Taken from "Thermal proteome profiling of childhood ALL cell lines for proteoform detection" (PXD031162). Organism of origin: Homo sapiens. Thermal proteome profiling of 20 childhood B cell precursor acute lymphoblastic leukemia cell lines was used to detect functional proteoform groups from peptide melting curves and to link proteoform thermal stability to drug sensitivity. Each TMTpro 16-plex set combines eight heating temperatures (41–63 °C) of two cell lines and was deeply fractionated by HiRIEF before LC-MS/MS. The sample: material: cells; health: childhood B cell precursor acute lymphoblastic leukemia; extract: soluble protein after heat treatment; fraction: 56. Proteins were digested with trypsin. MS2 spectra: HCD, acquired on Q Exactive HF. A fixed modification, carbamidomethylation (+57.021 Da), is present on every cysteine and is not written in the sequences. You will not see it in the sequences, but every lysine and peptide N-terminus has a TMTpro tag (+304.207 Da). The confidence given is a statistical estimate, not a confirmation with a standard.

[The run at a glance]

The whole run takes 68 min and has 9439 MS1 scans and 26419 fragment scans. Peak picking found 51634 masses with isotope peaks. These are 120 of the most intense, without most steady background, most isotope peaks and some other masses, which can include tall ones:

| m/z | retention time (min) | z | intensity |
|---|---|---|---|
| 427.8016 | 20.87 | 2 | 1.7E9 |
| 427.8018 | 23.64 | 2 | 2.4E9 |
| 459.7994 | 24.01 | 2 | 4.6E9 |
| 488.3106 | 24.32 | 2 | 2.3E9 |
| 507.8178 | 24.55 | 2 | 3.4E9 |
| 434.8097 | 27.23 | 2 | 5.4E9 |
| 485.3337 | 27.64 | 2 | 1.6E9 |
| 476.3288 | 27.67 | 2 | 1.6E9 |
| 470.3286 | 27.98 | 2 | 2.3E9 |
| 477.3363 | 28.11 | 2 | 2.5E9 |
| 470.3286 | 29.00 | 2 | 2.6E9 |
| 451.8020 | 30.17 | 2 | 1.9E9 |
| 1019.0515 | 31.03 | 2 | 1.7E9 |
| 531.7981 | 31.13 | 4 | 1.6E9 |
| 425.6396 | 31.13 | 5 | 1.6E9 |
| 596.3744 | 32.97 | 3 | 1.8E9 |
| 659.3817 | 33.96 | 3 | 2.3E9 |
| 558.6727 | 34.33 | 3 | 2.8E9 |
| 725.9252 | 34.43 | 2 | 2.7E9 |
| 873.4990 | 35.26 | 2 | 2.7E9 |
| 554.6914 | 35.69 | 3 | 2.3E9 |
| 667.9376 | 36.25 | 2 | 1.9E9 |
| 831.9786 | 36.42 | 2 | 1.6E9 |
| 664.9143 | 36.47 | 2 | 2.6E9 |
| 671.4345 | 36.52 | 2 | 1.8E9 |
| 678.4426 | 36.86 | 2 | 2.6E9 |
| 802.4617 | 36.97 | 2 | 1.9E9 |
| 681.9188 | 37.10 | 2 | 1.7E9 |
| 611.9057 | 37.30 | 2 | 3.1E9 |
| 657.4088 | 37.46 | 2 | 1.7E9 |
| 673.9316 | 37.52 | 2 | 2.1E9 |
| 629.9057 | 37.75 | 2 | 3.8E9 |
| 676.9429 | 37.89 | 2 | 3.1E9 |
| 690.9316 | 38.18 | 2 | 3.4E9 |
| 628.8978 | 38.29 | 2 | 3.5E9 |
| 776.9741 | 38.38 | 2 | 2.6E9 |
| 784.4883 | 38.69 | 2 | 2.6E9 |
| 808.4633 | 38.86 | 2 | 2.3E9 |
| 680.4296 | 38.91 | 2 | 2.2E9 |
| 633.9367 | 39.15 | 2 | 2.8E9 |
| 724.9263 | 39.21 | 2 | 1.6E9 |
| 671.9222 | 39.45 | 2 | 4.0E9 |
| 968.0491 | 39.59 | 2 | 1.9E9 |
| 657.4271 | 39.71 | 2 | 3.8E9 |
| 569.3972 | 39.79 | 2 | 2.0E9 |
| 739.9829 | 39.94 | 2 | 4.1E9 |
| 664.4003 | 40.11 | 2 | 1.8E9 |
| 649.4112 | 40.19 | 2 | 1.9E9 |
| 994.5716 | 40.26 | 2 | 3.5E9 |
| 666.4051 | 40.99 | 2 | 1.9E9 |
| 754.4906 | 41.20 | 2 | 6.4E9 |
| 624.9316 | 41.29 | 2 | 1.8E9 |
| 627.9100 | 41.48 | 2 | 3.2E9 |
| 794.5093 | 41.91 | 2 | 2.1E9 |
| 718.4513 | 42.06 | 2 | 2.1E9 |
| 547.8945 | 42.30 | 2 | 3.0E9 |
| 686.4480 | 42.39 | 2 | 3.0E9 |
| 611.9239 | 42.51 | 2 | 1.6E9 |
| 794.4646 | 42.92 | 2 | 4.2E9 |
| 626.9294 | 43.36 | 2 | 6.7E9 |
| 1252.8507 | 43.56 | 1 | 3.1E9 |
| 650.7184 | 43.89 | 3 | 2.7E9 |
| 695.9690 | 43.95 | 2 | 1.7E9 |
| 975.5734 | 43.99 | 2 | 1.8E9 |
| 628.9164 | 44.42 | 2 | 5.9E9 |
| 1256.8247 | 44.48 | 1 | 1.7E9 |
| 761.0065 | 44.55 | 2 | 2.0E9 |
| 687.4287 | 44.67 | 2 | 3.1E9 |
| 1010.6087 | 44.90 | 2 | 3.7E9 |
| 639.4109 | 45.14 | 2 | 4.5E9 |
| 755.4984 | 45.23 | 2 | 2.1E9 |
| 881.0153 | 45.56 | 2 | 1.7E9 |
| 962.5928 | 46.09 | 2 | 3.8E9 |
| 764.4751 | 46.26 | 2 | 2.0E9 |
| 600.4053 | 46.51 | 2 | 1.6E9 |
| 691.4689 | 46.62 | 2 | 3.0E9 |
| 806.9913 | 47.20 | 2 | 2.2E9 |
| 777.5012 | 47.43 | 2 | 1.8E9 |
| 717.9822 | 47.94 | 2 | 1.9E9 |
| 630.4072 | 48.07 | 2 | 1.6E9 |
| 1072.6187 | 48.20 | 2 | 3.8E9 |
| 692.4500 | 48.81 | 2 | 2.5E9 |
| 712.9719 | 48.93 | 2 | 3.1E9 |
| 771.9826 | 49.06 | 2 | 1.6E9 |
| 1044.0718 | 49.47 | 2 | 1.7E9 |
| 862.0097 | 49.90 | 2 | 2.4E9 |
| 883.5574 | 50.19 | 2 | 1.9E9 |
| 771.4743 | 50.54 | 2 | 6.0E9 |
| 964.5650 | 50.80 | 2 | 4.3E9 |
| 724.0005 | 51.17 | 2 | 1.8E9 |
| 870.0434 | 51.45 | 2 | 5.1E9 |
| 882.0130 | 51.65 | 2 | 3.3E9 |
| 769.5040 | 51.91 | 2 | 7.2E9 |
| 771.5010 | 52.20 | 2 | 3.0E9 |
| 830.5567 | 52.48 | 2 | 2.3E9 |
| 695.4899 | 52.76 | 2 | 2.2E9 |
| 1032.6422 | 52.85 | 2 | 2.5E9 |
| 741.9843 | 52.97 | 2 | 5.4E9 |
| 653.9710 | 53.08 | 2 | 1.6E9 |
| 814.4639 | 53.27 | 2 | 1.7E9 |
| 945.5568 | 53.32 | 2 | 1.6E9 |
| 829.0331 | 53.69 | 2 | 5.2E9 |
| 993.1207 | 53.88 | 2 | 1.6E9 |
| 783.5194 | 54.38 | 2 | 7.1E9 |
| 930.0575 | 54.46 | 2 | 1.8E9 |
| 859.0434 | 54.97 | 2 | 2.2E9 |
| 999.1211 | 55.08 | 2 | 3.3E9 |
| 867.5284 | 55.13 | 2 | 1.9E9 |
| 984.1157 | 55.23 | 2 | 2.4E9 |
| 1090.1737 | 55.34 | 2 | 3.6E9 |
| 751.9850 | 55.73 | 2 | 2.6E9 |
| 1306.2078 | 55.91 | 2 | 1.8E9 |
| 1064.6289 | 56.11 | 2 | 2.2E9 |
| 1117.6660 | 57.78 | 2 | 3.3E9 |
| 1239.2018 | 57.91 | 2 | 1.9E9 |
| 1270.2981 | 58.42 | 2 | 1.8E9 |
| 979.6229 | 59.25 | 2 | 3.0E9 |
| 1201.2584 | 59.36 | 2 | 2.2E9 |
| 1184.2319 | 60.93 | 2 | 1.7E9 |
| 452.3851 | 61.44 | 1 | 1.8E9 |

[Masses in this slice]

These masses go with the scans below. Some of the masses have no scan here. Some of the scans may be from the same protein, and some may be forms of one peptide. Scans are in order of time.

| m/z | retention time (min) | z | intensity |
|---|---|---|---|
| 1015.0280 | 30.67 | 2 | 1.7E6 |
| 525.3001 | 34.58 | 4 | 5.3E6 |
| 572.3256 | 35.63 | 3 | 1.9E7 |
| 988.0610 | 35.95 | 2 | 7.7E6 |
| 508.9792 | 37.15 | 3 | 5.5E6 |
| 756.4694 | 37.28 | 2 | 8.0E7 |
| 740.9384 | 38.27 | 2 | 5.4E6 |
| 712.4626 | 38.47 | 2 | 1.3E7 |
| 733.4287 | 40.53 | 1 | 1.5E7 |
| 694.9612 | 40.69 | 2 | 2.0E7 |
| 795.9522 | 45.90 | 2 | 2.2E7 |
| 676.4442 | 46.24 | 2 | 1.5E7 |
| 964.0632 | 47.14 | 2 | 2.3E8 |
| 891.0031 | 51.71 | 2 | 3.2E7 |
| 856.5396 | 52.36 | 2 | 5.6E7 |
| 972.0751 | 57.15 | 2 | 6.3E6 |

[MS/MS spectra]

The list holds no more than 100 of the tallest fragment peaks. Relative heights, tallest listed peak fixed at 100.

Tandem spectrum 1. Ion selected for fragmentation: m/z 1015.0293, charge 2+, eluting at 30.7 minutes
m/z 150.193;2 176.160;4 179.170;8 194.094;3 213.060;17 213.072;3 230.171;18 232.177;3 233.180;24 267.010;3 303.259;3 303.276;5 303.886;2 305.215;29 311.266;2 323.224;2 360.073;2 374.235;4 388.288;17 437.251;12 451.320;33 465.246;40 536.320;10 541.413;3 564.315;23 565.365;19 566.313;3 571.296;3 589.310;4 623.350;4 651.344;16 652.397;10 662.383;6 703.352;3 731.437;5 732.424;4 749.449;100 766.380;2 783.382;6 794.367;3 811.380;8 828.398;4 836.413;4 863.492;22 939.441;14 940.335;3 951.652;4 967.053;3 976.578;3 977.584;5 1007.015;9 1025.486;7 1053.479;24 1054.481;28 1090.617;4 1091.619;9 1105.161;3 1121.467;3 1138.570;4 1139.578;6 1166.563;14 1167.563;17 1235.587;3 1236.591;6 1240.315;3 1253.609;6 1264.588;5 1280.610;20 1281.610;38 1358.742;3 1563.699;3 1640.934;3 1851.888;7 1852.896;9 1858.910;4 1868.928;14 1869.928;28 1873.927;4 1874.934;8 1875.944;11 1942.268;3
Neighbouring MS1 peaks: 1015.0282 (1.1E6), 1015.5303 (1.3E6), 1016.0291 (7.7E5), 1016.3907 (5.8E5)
Sequence: CVSCQNLNPSNK
Estimated confidence: almost certain
Assignments: 451.320 -> y1, 565.365 -> y2, 652.397 -> y3, 749.449 -> y4, 863.492 -> y5, 976.578 -> y6, 1090.617 -> y7, 465.246 -> b1, 564.315 -> b2, 651.344 -> b3, 811.380 -> b4, 939.441 -> b5, 1053.479 -> b6, 1166.563 -> b7, 1280.610 -> b8, 731.437 -> y4-H2O, 732.424 -> y4-NH3, 437.251 -> a1, 536.320 -> a2, 623.350 -> a3, 783.382 -> a4, 1025.486 -> a6, 1138.570 -> a7, 305.215 -> whole tag, 1054.481 -> b6 isotope, 1139.578 -> a7 isotope, 1167.563 -> b7 isotope

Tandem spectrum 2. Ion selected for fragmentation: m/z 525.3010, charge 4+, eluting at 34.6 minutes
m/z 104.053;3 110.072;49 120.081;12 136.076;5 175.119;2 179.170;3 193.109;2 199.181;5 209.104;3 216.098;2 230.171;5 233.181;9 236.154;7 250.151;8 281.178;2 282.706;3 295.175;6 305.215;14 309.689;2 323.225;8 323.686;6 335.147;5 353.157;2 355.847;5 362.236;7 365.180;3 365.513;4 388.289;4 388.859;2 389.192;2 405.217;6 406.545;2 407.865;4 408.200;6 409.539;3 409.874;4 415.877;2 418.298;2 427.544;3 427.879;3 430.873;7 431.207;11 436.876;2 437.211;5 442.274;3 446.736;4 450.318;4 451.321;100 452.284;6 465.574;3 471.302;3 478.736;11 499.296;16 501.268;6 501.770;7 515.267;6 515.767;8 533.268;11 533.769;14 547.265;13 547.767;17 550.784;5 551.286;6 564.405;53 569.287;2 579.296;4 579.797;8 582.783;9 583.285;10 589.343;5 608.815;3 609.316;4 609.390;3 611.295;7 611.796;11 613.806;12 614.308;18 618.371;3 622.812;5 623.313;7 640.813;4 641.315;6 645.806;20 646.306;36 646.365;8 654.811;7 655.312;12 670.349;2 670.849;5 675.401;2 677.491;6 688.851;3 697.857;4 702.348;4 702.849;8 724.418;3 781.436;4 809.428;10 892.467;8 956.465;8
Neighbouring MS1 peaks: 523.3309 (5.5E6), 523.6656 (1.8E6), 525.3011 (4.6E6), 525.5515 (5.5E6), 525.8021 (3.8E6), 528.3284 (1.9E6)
Sequence: GHFYM(ox)HAGSLLLK
Estimated confidence: almost certain
Assignments: 451.321 -> y1, 564.405 -> y2, 282.706 -> y2++, 677.491 -> y3, 362.236 -> b1, 499.296 -> b2, 250.151 -> b2++, 646.365 -> b3, 323.686 -> b3++, 809.428 -> b4, 405.217 -> b4++, 956.465 -> b5, 478.736 -> b5++, 547.265 -> b6++, 365.180 -> b6+++, 582.783 -> b7++, 388.859 -> b7+++, 611.295 -> b8++, 407.865 -> b8+++, 654.811 -> b9++, 436.876 -> b9+++, 892.467 -> b5-CH4SO, 645.806 -> b9-H2O++, 702.348 -> b10-H2O++, 471.302 -> a2, 618.371 -> a3, 781.436 -> a4, 209.104 -> int HA, 216.098 -> int AGS, 353.157 -> int HAGS, 104.053 -> Imm-M, 110.072 -> Imm-H, 120.081 -> Imm-F, 136.076 -> Imm-Y, 305.215 -> whole tag, 365.513 -> b6+++ isotope, 389.192 -> b7+++ isotope, 408.200 -> b8+++ isotope, 547.767 -> b6++ isotope, 583.285 -> b7++ isotope, 655.312 -> b9++ isotope

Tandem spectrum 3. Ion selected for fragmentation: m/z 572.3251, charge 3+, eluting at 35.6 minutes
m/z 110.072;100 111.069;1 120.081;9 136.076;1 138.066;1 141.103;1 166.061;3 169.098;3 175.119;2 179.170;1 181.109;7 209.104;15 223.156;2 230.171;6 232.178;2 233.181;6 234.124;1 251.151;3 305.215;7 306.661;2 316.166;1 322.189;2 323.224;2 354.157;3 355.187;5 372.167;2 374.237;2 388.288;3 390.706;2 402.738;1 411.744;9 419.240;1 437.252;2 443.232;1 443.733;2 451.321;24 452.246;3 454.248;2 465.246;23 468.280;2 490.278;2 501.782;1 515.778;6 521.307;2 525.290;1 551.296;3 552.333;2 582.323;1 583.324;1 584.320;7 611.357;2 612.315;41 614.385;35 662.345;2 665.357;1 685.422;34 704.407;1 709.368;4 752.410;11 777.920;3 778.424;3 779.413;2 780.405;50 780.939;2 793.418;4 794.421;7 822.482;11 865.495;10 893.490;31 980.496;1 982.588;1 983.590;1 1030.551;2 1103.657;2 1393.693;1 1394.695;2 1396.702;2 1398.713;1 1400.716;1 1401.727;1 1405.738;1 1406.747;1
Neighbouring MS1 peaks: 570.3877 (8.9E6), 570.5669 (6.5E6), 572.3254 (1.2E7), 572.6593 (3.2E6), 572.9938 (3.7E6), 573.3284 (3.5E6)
Sequence: CFPAIHAYK
Estimated confidence: almost certain
Assignments: 451.321 -> y1, 614.385 -> y2, 685.422 -> y3, 822.482 -> y4, 411.744 -> y4++, 1103.657 -> y7, 552.333 -> y7++, 465.246 -> b1, 612.315 -> b2, 709.368 -> b3, 780.405 -> b4, 893.490 -> b5, 1030.551 -> b6, 515.778 -> b6++, 551.296 -> b7++, 437.252 -> a1, 584.320 -> a2, 752.410 -> a4, 865.495 -> a5, 141.103 -> int PA-CO, 169.098 -> int PA, 181.109 -> int HA-CO, 209.104 -> int HA, 223.156 -> int IH-CO, 251.151 -> int IH, 316.166 -> int FPA, 322.189 -> int AIH, 372.167 -> int HAY, 419.240 -> int PAIH, 490.278 -> int PAIHA, 110.072 -> Imm-H, 120.081 -> Imm-F, 136.076 -> Imm-Y, 305.215 -> whole tag

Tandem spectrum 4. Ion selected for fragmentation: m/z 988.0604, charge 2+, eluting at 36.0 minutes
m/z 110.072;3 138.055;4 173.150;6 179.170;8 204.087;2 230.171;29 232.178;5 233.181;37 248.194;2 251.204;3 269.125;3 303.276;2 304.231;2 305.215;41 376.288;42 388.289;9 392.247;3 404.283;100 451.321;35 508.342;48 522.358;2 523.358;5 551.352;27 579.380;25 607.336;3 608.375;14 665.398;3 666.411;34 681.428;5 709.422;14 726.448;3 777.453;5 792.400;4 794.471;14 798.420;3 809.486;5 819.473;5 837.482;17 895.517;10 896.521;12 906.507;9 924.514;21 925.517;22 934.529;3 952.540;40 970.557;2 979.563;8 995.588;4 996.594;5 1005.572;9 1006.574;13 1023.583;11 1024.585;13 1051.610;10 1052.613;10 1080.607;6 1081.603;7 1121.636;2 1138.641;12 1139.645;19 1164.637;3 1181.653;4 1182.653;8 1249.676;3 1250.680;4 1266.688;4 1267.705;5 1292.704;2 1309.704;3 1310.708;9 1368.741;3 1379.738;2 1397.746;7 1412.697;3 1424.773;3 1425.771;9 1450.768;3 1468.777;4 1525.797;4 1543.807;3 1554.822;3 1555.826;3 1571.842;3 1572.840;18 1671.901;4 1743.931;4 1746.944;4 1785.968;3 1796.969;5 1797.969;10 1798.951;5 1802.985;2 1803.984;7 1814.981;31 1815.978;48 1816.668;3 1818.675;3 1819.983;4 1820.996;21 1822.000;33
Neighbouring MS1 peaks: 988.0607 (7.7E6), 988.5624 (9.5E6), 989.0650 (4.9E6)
Sequence: VFGTQSVGTQSAGK
Estimated confidence: almost certain
Assignments: 451.321 -> y1, 508.342 -> y2, 579.380 -> y3, 666.411 -> y4, 794.471 -> y5, 895.517 -> y6, 952.540 -> y7, 1051.610 -> y8, 1138.641 -> y9, 1424.773 -> y12, 1571.842 -> y13, 404.283 -> b1, 551.352 -> b2, 608.375 -> b3, 709.422 -> b4, 837.482 -> b5, 924.514 -> b6, 1023.583 -> b7, 1080.607 -> b8, 1181.653 -> b9, 1309.704 -> b10, 934.529 -> y7-H2O, 1249.676 -> y10-NH3, 1554.822 -> y13-NH3, 819.473 -> b5-H2O, 906.507 -> b6-H2O, 1005.572 -> b7-H2O, 376.288 -> a1, 523.358 -> a2, 681.428 -> a4, 809.486 -> a5, 896.521 -> a6, 995.588 -> a7, 1052.613 -> a8, 305.215 -> whole tag, 925.517 -> b6 isotope, 996.594 -> a7 isotope, 1024.585 -> b7 isotope, 1081.603 -> b8 isotope, 1555.826 -> y13-NH3 isotope

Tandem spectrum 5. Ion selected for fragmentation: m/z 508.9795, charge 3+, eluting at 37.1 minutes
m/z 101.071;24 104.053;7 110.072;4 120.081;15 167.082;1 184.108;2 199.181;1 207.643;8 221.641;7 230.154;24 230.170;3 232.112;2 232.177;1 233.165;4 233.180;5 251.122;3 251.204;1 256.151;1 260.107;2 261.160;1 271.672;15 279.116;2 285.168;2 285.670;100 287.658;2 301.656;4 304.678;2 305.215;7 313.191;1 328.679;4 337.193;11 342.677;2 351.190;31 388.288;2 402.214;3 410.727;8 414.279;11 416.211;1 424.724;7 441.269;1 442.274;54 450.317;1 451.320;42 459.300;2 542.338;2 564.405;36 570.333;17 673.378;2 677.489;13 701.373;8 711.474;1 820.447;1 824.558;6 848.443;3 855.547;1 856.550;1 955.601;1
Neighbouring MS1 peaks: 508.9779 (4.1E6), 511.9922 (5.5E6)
Sequence: HQMFLLK
Estimated confidence: almost certain
Assignments: 451.320 -> y1, 564.405 -> y2, 677.489 -> y3, 824.558 -> y4, 955.601 -> y5, 542.338 -> y6++, 442.274 -> b1, 221.641 -> b1++, 570.333 -> b2, 285.670 -> b2++, 701.373 -> b3, 351.190 -> b3++, 848.443 -> b4, 424.724 -> b4++, 342.677 -> b3-NH3++, 416.211 -> b4-NH3++, 414.279 -> a1, 673.378 -> a3, 820.447 -> a4, 232.112 -> int QM-CO, 233.165 -> int FL-CO, 251.122 -> int MF-CO, 260.107 -> int QM, 261.160 -> int FL, 279.116 -> int MF, 101.071 -> Imm-Q, 104.053 -> Imm-M, 110.072 -> Imm-H, 120.081 -> Imm-F, 305.215 -> whole tag

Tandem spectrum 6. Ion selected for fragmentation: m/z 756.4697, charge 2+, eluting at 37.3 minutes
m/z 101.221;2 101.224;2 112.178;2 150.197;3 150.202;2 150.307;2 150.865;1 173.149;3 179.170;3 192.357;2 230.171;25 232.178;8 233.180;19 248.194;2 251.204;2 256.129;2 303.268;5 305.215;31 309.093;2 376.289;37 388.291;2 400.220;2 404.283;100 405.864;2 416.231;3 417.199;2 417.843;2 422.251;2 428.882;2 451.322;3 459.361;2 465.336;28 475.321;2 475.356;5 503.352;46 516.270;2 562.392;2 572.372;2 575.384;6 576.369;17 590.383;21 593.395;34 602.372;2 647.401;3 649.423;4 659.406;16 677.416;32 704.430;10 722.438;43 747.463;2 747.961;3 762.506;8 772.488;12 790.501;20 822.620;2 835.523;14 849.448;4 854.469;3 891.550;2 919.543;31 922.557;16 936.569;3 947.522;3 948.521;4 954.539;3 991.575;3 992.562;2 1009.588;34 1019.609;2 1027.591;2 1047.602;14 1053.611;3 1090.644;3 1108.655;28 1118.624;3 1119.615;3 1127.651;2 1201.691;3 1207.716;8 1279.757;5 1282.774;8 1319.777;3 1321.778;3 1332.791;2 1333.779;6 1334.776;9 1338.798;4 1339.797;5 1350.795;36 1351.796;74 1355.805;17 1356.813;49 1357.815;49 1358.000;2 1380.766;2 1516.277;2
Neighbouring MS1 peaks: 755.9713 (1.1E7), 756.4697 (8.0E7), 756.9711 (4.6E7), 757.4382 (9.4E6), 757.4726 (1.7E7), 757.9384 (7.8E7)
Sequence: unidentified

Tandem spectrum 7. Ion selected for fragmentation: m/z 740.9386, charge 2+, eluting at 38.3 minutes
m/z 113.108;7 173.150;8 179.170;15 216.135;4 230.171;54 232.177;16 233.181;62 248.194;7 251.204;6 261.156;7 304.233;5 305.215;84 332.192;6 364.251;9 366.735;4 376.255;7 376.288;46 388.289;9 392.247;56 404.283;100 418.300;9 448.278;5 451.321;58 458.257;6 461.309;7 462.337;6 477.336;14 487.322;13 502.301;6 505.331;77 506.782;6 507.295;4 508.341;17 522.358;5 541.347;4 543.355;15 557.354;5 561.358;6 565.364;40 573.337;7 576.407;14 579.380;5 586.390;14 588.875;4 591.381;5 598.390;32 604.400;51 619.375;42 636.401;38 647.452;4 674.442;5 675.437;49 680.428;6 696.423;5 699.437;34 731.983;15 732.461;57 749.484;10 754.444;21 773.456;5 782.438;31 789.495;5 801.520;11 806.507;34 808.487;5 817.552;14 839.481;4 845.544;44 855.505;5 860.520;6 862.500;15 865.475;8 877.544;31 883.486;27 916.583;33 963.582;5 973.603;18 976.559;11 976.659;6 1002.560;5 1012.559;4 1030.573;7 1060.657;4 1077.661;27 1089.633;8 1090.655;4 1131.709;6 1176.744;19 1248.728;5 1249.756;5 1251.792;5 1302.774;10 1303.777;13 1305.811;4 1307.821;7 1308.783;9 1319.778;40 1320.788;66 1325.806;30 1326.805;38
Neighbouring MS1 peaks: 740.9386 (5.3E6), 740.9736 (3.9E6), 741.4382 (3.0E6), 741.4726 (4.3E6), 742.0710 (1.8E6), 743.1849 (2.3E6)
Sequence: SINYTFK
Estimated confidence: almost certain
Assignments: 451.321 -> y1, 598.390 -> y2, 699.437 -> y3, 862.500 -> y4, 1089.633 -> y6, 392.247 -> b1, 505.331 -> b2, 619.375 -> b3, 782.438 -> b4, 883.486 -> b5, 487.322 -> b2-H2O, 865.475 -> b5-H2O, 364.251 -> a1, 477.336 -> a2, 591.381 -> a3, 754.444 -> a4, 305.215 -> whole tag

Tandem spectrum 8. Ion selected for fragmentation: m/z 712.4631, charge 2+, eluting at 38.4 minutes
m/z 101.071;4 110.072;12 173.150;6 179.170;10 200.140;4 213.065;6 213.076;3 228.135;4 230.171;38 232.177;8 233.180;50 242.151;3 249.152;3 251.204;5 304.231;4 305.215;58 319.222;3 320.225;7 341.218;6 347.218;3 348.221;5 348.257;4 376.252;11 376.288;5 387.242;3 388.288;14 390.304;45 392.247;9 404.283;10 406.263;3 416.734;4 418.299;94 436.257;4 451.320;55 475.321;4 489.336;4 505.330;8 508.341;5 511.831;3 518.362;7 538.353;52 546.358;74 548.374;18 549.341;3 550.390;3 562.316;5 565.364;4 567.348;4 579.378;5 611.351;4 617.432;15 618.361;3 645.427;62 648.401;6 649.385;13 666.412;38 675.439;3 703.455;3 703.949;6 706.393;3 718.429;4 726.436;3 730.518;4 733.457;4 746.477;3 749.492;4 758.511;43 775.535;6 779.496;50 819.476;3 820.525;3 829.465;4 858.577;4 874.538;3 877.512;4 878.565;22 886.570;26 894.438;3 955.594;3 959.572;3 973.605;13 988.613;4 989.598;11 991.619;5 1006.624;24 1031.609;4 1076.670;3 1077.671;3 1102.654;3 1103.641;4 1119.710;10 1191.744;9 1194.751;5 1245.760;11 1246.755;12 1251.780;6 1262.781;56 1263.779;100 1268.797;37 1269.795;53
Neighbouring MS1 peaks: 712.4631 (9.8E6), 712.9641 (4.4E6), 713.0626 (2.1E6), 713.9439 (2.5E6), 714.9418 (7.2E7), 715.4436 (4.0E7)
Sequence: IQVLQSK
Estimated confidence: almost certain
Assignments: 451.320 -> y1, 538.353 -> y2, 666.412 -> y3, 779.496 -> y4, 878.565 -> y5, 1006.624 -> y6, 418.299 -> b1, 546.358 -> b2, 645.427 -> b3, 758.511 -> b4, 886.570 -> b5, 973.605 -> b6, 648.401 -> y3-H2O, 649.385 -> y3-NH3, 988.613 -> y6-H2O, 989.598 -> y6-NH3, 955.594 -> b6-H2O, 390.304 -> a1, 518.362 -> a2, 617.432 -> a3, 730.518 -> a4, 858.577 -> a5, 703.455 -> prec-H2O++, 703.949 -> prec-NH3++, 200.140 -> int QV-CO, 228.135 -> int QV, 242.151 -> int LQ, 341.218 -> int QVL, 101.071 -> Imm-Q, 305.215 -> whole tag

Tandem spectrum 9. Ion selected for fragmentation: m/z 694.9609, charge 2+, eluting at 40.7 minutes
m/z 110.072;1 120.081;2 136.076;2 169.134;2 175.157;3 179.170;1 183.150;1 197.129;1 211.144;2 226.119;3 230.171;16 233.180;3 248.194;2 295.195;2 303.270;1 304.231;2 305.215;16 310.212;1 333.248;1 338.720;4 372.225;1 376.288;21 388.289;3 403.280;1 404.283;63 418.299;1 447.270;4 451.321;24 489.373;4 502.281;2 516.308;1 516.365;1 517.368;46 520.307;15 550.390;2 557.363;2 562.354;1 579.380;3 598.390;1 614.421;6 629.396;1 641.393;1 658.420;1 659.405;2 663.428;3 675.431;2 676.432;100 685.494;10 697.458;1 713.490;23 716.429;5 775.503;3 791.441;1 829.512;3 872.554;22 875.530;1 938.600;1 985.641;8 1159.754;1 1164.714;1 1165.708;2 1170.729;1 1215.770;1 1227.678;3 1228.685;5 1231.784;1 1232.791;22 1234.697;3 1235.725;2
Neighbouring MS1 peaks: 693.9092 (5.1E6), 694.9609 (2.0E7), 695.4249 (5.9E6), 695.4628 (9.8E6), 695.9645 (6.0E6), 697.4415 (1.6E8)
Sequence: VLPVPQK
Estimated confidence: almost certain
Assignments: 451.321 -> y1, 579.380 -> y2, 676.432 -> y3, 775.503 -> y4, 872.554 -> y5, 985.641 -> y6, 404.283 -> b1, 517.368 -> b2, 614.421 -> b3, 713.490 -> b4, 938.600 -> b6, 562.354 -> y2-NH3, 658.420 -> y3-H2O, 659.405 -> y3-NH3, 376.288 -> a1, 489.373 -> a2, 685.494 -> a4, 169.134 -> int PV-CO, 183.150 -> int LP-CO, 197.129 -> int PV, 211.144 -> int LP, 226.119 -> int PQ, 310.212 -> int LPV, 305.215 -> whole tag

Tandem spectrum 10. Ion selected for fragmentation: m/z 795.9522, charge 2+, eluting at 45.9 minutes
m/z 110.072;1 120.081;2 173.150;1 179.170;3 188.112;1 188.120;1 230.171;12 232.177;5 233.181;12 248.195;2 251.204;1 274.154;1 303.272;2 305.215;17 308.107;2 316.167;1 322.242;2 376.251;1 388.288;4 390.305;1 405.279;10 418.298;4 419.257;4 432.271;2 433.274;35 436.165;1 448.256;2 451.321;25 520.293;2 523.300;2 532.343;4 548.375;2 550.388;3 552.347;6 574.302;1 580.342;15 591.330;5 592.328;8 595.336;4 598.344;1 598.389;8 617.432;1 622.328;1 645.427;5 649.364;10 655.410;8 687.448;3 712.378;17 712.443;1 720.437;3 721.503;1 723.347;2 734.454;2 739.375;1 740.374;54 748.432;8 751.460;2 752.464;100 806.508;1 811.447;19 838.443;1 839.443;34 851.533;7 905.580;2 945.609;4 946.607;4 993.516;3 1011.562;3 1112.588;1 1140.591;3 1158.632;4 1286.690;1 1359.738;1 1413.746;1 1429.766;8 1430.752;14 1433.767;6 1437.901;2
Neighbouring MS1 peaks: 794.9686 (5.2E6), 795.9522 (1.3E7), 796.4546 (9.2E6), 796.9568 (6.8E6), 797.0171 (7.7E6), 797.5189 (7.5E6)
Sequence: QFCVPGFK
Estimated confidence: almost certain
Assignments: 451.321 -> y1, 598.389 -> y2, 655.410 -> y3, 752.464 -> y4, 851.533 -> y5, 1011.562 -> y6, 1158.632 -> y7, 433.274 -> b1, 580.342 -> b2, 740.374 -> b3, 839.443 -> b4, 993.516 -> b6, 1140.591 -> b7, 734.454 -> y4-H2O, 723.347 -> b3-NH3, 405.279 -> a1, 552.347 -> a2, 712.378 -> a3, 811.447 -> a4, 1112.588 -> a7, 308.107 -> int FC, 120.081 -> Imm-F, 305.215 -> whole tag

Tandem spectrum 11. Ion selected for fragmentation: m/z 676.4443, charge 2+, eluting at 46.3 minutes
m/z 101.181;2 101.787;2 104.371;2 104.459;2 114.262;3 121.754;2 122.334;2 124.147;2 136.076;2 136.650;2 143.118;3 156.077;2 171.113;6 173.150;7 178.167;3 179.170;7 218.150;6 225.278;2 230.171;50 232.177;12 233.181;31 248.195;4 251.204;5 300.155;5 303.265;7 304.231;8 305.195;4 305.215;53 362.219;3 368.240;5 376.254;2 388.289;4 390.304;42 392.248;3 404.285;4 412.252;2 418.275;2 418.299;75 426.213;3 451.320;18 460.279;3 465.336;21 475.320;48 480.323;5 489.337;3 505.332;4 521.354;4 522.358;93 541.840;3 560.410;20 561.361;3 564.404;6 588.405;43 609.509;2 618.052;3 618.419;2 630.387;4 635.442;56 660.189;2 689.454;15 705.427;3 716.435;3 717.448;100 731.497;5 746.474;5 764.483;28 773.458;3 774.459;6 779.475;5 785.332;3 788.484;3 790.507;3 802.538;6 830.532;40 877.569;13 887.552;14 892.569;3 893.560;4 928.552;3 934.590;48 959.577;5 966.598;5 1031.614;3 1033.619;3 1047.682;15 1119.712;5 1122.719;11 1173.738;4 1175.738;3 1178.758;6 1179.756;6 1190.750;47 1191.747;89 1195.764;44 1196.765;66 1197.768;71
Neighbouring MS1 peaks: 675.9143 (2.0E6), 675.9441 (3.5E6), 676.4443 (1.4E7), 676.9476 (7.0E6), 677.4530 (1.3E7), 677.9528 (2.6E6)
Sequence: IGIEALK
Estimated confidence: highly likely
Assignments: 451.320 -> y1, 564.404 -> y2, 635.442 -> y3, 764.483 -> y4, 877.569 -> y5, 934.590 -> y6, 418.299 -> b1, 475.320 -> b2, 588.405 -> b3, 717.448 -> b4, 788.484 -> b5, 618.419 -> y3-NH3, 746.474 -> y4-H2O, 390.304 -> a1, 560.410 -> a3, 689.454 -> a4, 300.155 -> int GIE, 305.215 -> whole tag

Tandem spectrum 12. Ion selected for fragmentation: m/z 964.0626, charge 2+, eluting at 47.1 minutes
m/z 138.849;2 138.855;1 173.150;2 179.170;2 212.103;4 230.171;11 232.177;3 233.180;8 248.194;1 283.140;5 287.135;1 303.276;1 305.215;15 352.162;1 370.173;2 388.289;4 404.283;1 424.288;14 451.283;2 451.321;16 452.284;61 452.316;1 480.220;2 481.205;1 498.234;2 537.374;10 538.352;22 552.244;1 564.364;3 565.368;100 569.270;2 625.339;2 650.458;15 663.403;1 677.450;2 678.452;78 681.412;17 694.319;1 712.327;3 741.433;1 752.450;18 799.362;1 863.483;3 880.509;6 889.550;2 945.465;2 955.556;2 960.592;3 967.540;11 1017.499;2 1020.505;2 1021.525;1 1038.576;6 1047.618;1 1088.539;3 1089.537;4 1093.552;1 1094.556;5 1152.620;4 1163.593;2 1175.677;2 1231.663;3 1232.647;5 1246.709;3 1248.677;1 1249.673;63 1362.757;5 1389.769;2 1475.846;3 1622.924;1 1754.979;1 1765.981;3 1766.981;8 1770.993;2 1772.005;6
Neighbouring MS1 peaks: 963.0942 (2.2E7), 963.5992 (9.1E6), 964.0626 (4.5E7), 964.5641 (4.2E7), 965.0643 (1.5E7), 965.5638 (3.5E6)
Sequence: FLIPNASQAE(me)SK
Estimated confidence: highly likely
Assignments: 451.321 -> y1, 538.352 -> y2, 681.412 -> y3, 752.450 -> y4, 880.509 -> y5, 967.540 -> y6, 1038.576 -> y7, 1152.620 -> y8, 1249.673 -> y9, 625.339 -> y9++, 1362.757 -> y10, 1475.846 -> y11, 452.284 -> b1, 565.368 -> b2, 678.452 -> b3, 889.550 -> b5, 960.592 -> b6, 1047.618 -> b7, 1175.677 -> b8, 1246.709 -> b9, 1389.769 -> b10, 663.403 -> y3-H2O, 863.483 -> y5-NH3, 1231.663 -> y9-H2O, 1232.647 -> y9-NH3, 424.288 -> a1, 537.374 -> a2, 650.458 -> a3, 955.556 -> prec-NH3++, 212.103 -> int PN, 283.140 -> int PNA, 287.135 -> int ASQ, 370.173 -> int PNAS, 498.234 -> int PNASQ, 569.270 -> int PNASQA, 305.215 -> whole tag

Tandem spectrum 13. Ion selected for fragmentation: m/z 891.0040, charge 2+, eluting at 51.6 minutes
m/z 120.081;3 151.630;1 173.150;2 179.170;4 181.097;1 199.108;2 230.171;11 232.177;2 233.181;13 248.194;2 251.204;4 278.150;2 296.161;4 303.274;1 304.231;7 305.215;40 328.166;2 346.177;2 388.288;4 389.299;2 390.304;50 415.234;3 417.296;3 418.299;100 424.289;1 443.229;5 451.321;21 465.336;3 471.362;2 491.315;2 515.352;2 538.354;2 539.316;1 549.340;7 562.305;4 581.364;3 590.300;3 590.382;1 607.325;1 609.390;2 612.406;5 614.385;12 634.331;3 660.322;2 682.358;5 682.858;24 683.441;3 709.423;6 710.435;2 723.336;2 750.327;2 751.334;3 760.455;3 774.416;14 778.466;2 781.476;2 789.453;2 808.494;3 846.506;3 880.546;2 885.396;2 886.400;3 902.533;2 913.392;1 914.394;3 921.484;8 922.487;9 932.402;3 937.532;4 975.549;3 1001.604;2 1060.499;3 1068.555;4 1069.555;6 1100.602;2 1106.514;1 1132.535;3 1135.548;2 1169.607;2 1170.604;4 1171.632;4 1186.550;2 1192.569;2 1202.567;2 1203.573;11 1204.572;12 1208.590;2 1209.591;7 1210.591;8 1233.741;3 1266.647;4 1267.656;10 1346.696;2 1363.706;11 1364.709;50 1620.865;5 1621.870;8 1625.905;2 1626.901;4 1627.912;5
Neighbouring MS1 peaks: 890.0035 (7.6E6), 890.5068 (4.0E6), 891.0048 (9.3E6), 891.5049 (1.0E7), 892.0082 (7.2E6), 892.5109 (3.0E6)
Sequence: LPPTFFCYK
Estimated confidence: almost certain
Assignments: 451.321 -> y1, 614.385 -> y2, 774.416 -> y3, 921.484 -> y4, 1068.555 -> y5, 1169.607 -> y6, 1266.647 -> y7, 1363.706 -> y8, 682.358 -> y8++, 418.299 -> b1, 515.352 -> b2, 612.406 -> b3, 390.304 -> a1, 278.150 -> int PPT-H2O, 296.161 -> int PPT, 328.166 -> int PTF-H2O, 346.177 -> int PTF, 443.229 -> int PPTF, 590.300 -> int PPTFF, 750.327 -> int PPTFFC, 120.081 -> Imm-F, 305.215 -> whole tag, 922.487 -> y4 isotope

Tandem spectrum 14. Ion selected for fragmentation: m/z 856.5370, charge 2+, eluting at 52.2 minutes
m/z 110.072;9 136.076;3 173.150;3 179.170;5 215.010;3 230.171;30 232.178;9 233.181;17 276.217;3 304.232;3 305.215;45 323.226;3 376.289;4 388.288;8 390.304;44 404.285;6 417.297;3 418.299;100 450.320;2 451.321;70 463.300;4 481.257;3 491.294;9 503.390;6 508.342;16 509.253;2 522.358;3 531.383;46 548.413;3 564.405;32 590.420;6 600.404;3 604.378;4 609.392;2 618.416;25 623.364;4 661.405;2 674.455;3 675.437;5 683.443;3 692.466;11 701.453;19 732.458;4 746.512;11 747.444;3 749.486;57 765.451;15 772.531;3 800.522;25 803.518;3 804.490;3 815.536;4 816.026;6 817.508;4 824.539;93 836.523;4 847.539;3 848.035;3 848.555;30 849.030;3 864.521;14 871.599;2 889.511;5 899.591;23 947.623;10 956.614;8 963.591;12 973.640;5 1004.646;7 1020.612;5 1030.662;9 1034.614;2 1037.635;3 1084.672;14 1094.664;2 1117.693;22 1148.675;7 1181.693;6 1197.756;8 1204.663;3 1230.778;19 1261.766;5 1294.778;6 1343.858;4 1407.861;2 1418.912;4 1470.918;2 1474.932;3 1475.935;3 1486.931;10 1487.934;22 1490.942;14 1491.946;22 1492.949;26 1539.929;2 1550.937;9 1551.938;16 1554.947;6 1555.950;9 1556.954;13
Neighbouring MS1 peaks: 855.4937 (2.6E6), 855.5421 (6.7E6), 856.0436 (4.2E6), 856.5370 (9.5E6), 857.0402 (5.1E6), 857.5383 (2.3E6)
Sequence: IISM(ox)VVGQLK
Estimated confidence: almost certain
Assignments: 451.321 -> y1, 564.405 -> y2, 692.466 -> y3, 749.486 -> y4, 848.555 -> y5, 947.623 -> y6, 1094.664 -> y7, 1181.693 -> y8, 1294.778 -> y9, 418.299 -> b1, 531.383 -> b2, 618.416 -> b3, 765.451 -> b4, 864.521 -> b5, 963.591 -> b6, 1020.612 -> b7, 1148.675 -> b8, 1261.766 -> b9, 674.455 -> y3-H2O, 675.437 -> y3-NH3, 732.458 -> y4-NH3, 1030.662 -> y7-CH4SO, 1117.693 -> y8-CH4SO, 1230.778 -> y9-CH4SO, 600.404 -> b3-H2O, 701.453 -> b4-CH4SO, 747.444 -> b4-H2O, 800.522 -> b5-CH4SO, 899.591 -> b6-CH4SO, 956.614 -> b7-CH4SO, 1084.672 -> b8-CH4SO, 1197.756 -> b9-CH4SO, 390.304 -> a1, 503.390 -> a2, 590.420 -> a3, 836.523 -> a5, 824.539 -> prec-CH4SO++, 847.539 -> prec-H2O++, 305.215 -> whole tag, 848.035 -> prec-H2O++ isotope

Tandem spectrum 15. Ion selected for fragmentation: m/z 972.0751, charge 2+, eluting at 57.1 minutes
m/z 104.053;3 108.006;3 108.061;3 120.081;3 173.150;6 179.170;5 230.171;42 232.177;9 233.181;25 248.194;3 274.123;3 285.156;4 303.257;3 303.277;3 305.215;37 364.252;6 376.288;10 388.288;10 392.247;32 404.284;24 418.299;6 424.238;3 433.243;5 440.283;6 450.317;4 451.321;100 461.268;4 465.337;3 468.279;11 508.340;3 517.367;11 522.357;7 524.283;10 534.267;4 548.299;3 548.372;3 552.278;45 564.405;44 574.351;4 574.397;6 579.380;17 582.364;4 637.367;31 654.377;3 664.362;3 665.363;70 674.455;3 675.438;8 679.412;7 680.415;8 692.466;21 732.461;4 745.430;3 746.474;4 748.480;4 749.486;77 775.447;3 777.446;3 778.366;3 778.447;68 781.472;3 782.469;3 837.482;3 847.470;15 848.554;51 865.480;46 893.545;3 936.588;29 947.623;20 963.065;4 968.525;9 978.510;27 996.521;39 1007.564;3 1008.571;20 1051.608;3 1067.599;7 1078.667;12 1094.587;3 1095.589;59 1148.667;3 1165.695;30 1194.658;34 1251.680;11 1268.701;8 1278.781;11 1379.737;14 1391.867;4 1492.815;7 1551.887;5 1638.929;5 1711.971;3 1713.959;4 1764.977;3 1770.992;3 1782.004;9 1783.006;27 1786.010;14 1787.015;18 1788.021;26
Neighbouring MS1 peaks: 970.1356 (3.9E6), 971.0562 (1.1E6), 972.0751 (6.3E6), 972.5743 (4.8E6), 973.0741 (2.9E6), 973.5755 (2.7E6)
Compared with scan 14, this peptide measures about 231.08 Da heavier. Recurring here: scan 14's y1, y2, y3, y4, y5 and y6. Moved by the same mass: scan 14's b4 to 996.521 (b6 here), b5 to 1095.589 (b7 here), b6 to 1194.658 (b8 here), b7 to 1251.680 (b9 here), b8 to 1379.737 (b10 here).
Sequence: SCIISMVVGQLK
Estimated confidence: almost certain
Assignments: 451.321 -> y1, 564.405 -> y2, 692.466 -> y3, 749.486 -> y4, 848.554 -> y5, 947.623 -> y6, 1078.667 -> y7, 1165.695 -> y8, 1278.781 -> y9, 1391.867 -> y10, 1551.887 -> y11, 392.247 -> b1, 552.278 -> b2, 665.363 -> b3, 778.447 -> b4, 865.480 -> b5, 996.521 -> b6, 1095.589 -> b7, 1194.658 -> b8, 1251.680 -> b9, 1379.737 -> b10, 1492.815 -> b11, 674.455 -> y3-H2O, 675.438 -> y3-NH3, 732.461 -> y4-NH3, 1148.667 -> y8-NH3, 574.351 -> y8-H2O++, 534.267 -> b2-H2O, 847.470 -> b5-H2O, 978.510 -> b6-H2O, 364.252 -> a1, 524.283 -> a2, 637.367 -> a3, 837.482 -> a5, 968.525 -> a6, 1067.599 -> a7, 963.065 -> prec-H2O++, 274.123 -> int CI, 285.156 -> int VGQ, 104.053 -> Imm-M, 305.215 -> whole tag

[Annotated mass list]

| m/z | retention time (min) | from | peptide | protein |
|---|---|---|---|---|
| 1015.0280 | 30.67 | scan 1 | CVSCQNLNPSNK | RANBP2 |
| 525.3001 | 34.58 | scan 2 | GHFYM(ox)HAGSLLLK | RANBP2 (or a close relative) |
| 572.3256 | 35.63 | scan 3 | CFPAIHAYK | SLC44A2 |
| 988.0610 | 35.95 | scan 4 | VFGTQSVGTQSAGK | RANBP2 |
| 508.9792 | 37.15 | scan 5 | HQMFLLK | NUTF2 |
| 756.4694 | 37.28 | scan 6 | unlabelled | - |
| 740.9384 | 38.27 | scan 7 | SINYTFK | RANBP2 (or a close relative) |
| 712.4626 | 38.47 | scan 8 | IQVLQSK | CENPF (or a close relative) |
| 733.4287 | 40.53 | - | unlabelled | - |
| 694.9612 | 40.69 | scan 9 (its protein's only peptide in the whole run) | VLPVPQK | CSN2 of Bos taurus, a contaminant (rests on one peptide) |
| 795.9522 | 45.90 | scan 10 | QFCVPGFK | SLC44A2 |
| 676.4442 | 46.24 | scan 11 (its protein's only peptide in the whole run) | IGIEALK | TRIT1 (rests on one peptide) |
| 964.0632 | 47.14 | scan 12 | FLIPNASQAE(me)SK | YWHAZ |
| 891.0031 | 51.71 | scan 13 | LPPTFFCYK | RANBP2 |
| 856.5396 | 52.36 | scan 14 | IISM(ox)VVGQLK | NUTF2 |
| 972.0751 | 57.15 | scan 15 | SCIISMVVGQLK | NUTF2 |

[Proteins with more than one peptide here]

- Scans 1, 2, 4, 7 and 13: 5 peptides of E3 SUMO-protein ligase RanBP2 (RANBP2, P49792). These scans cover residues 287-299, 1372-1383, 2606-2612, 2653-2661 and 2879-2892 of its 3224 residues. 2 of the peptides could also come from a close relative.
- Scans 3 and 10: 2 peptides of Choline transporter-like protein 2 (SLC44A2, Q8IWA5). These scans cover residues 137-144 and 172-180 of its 706 residues.
- Scans 5, 14 and 15: 3 peptides of Nuclear transport factor 2 (NUTF2, P61970). These scans cover residues 79-90 and 100-106 of its 127 residues.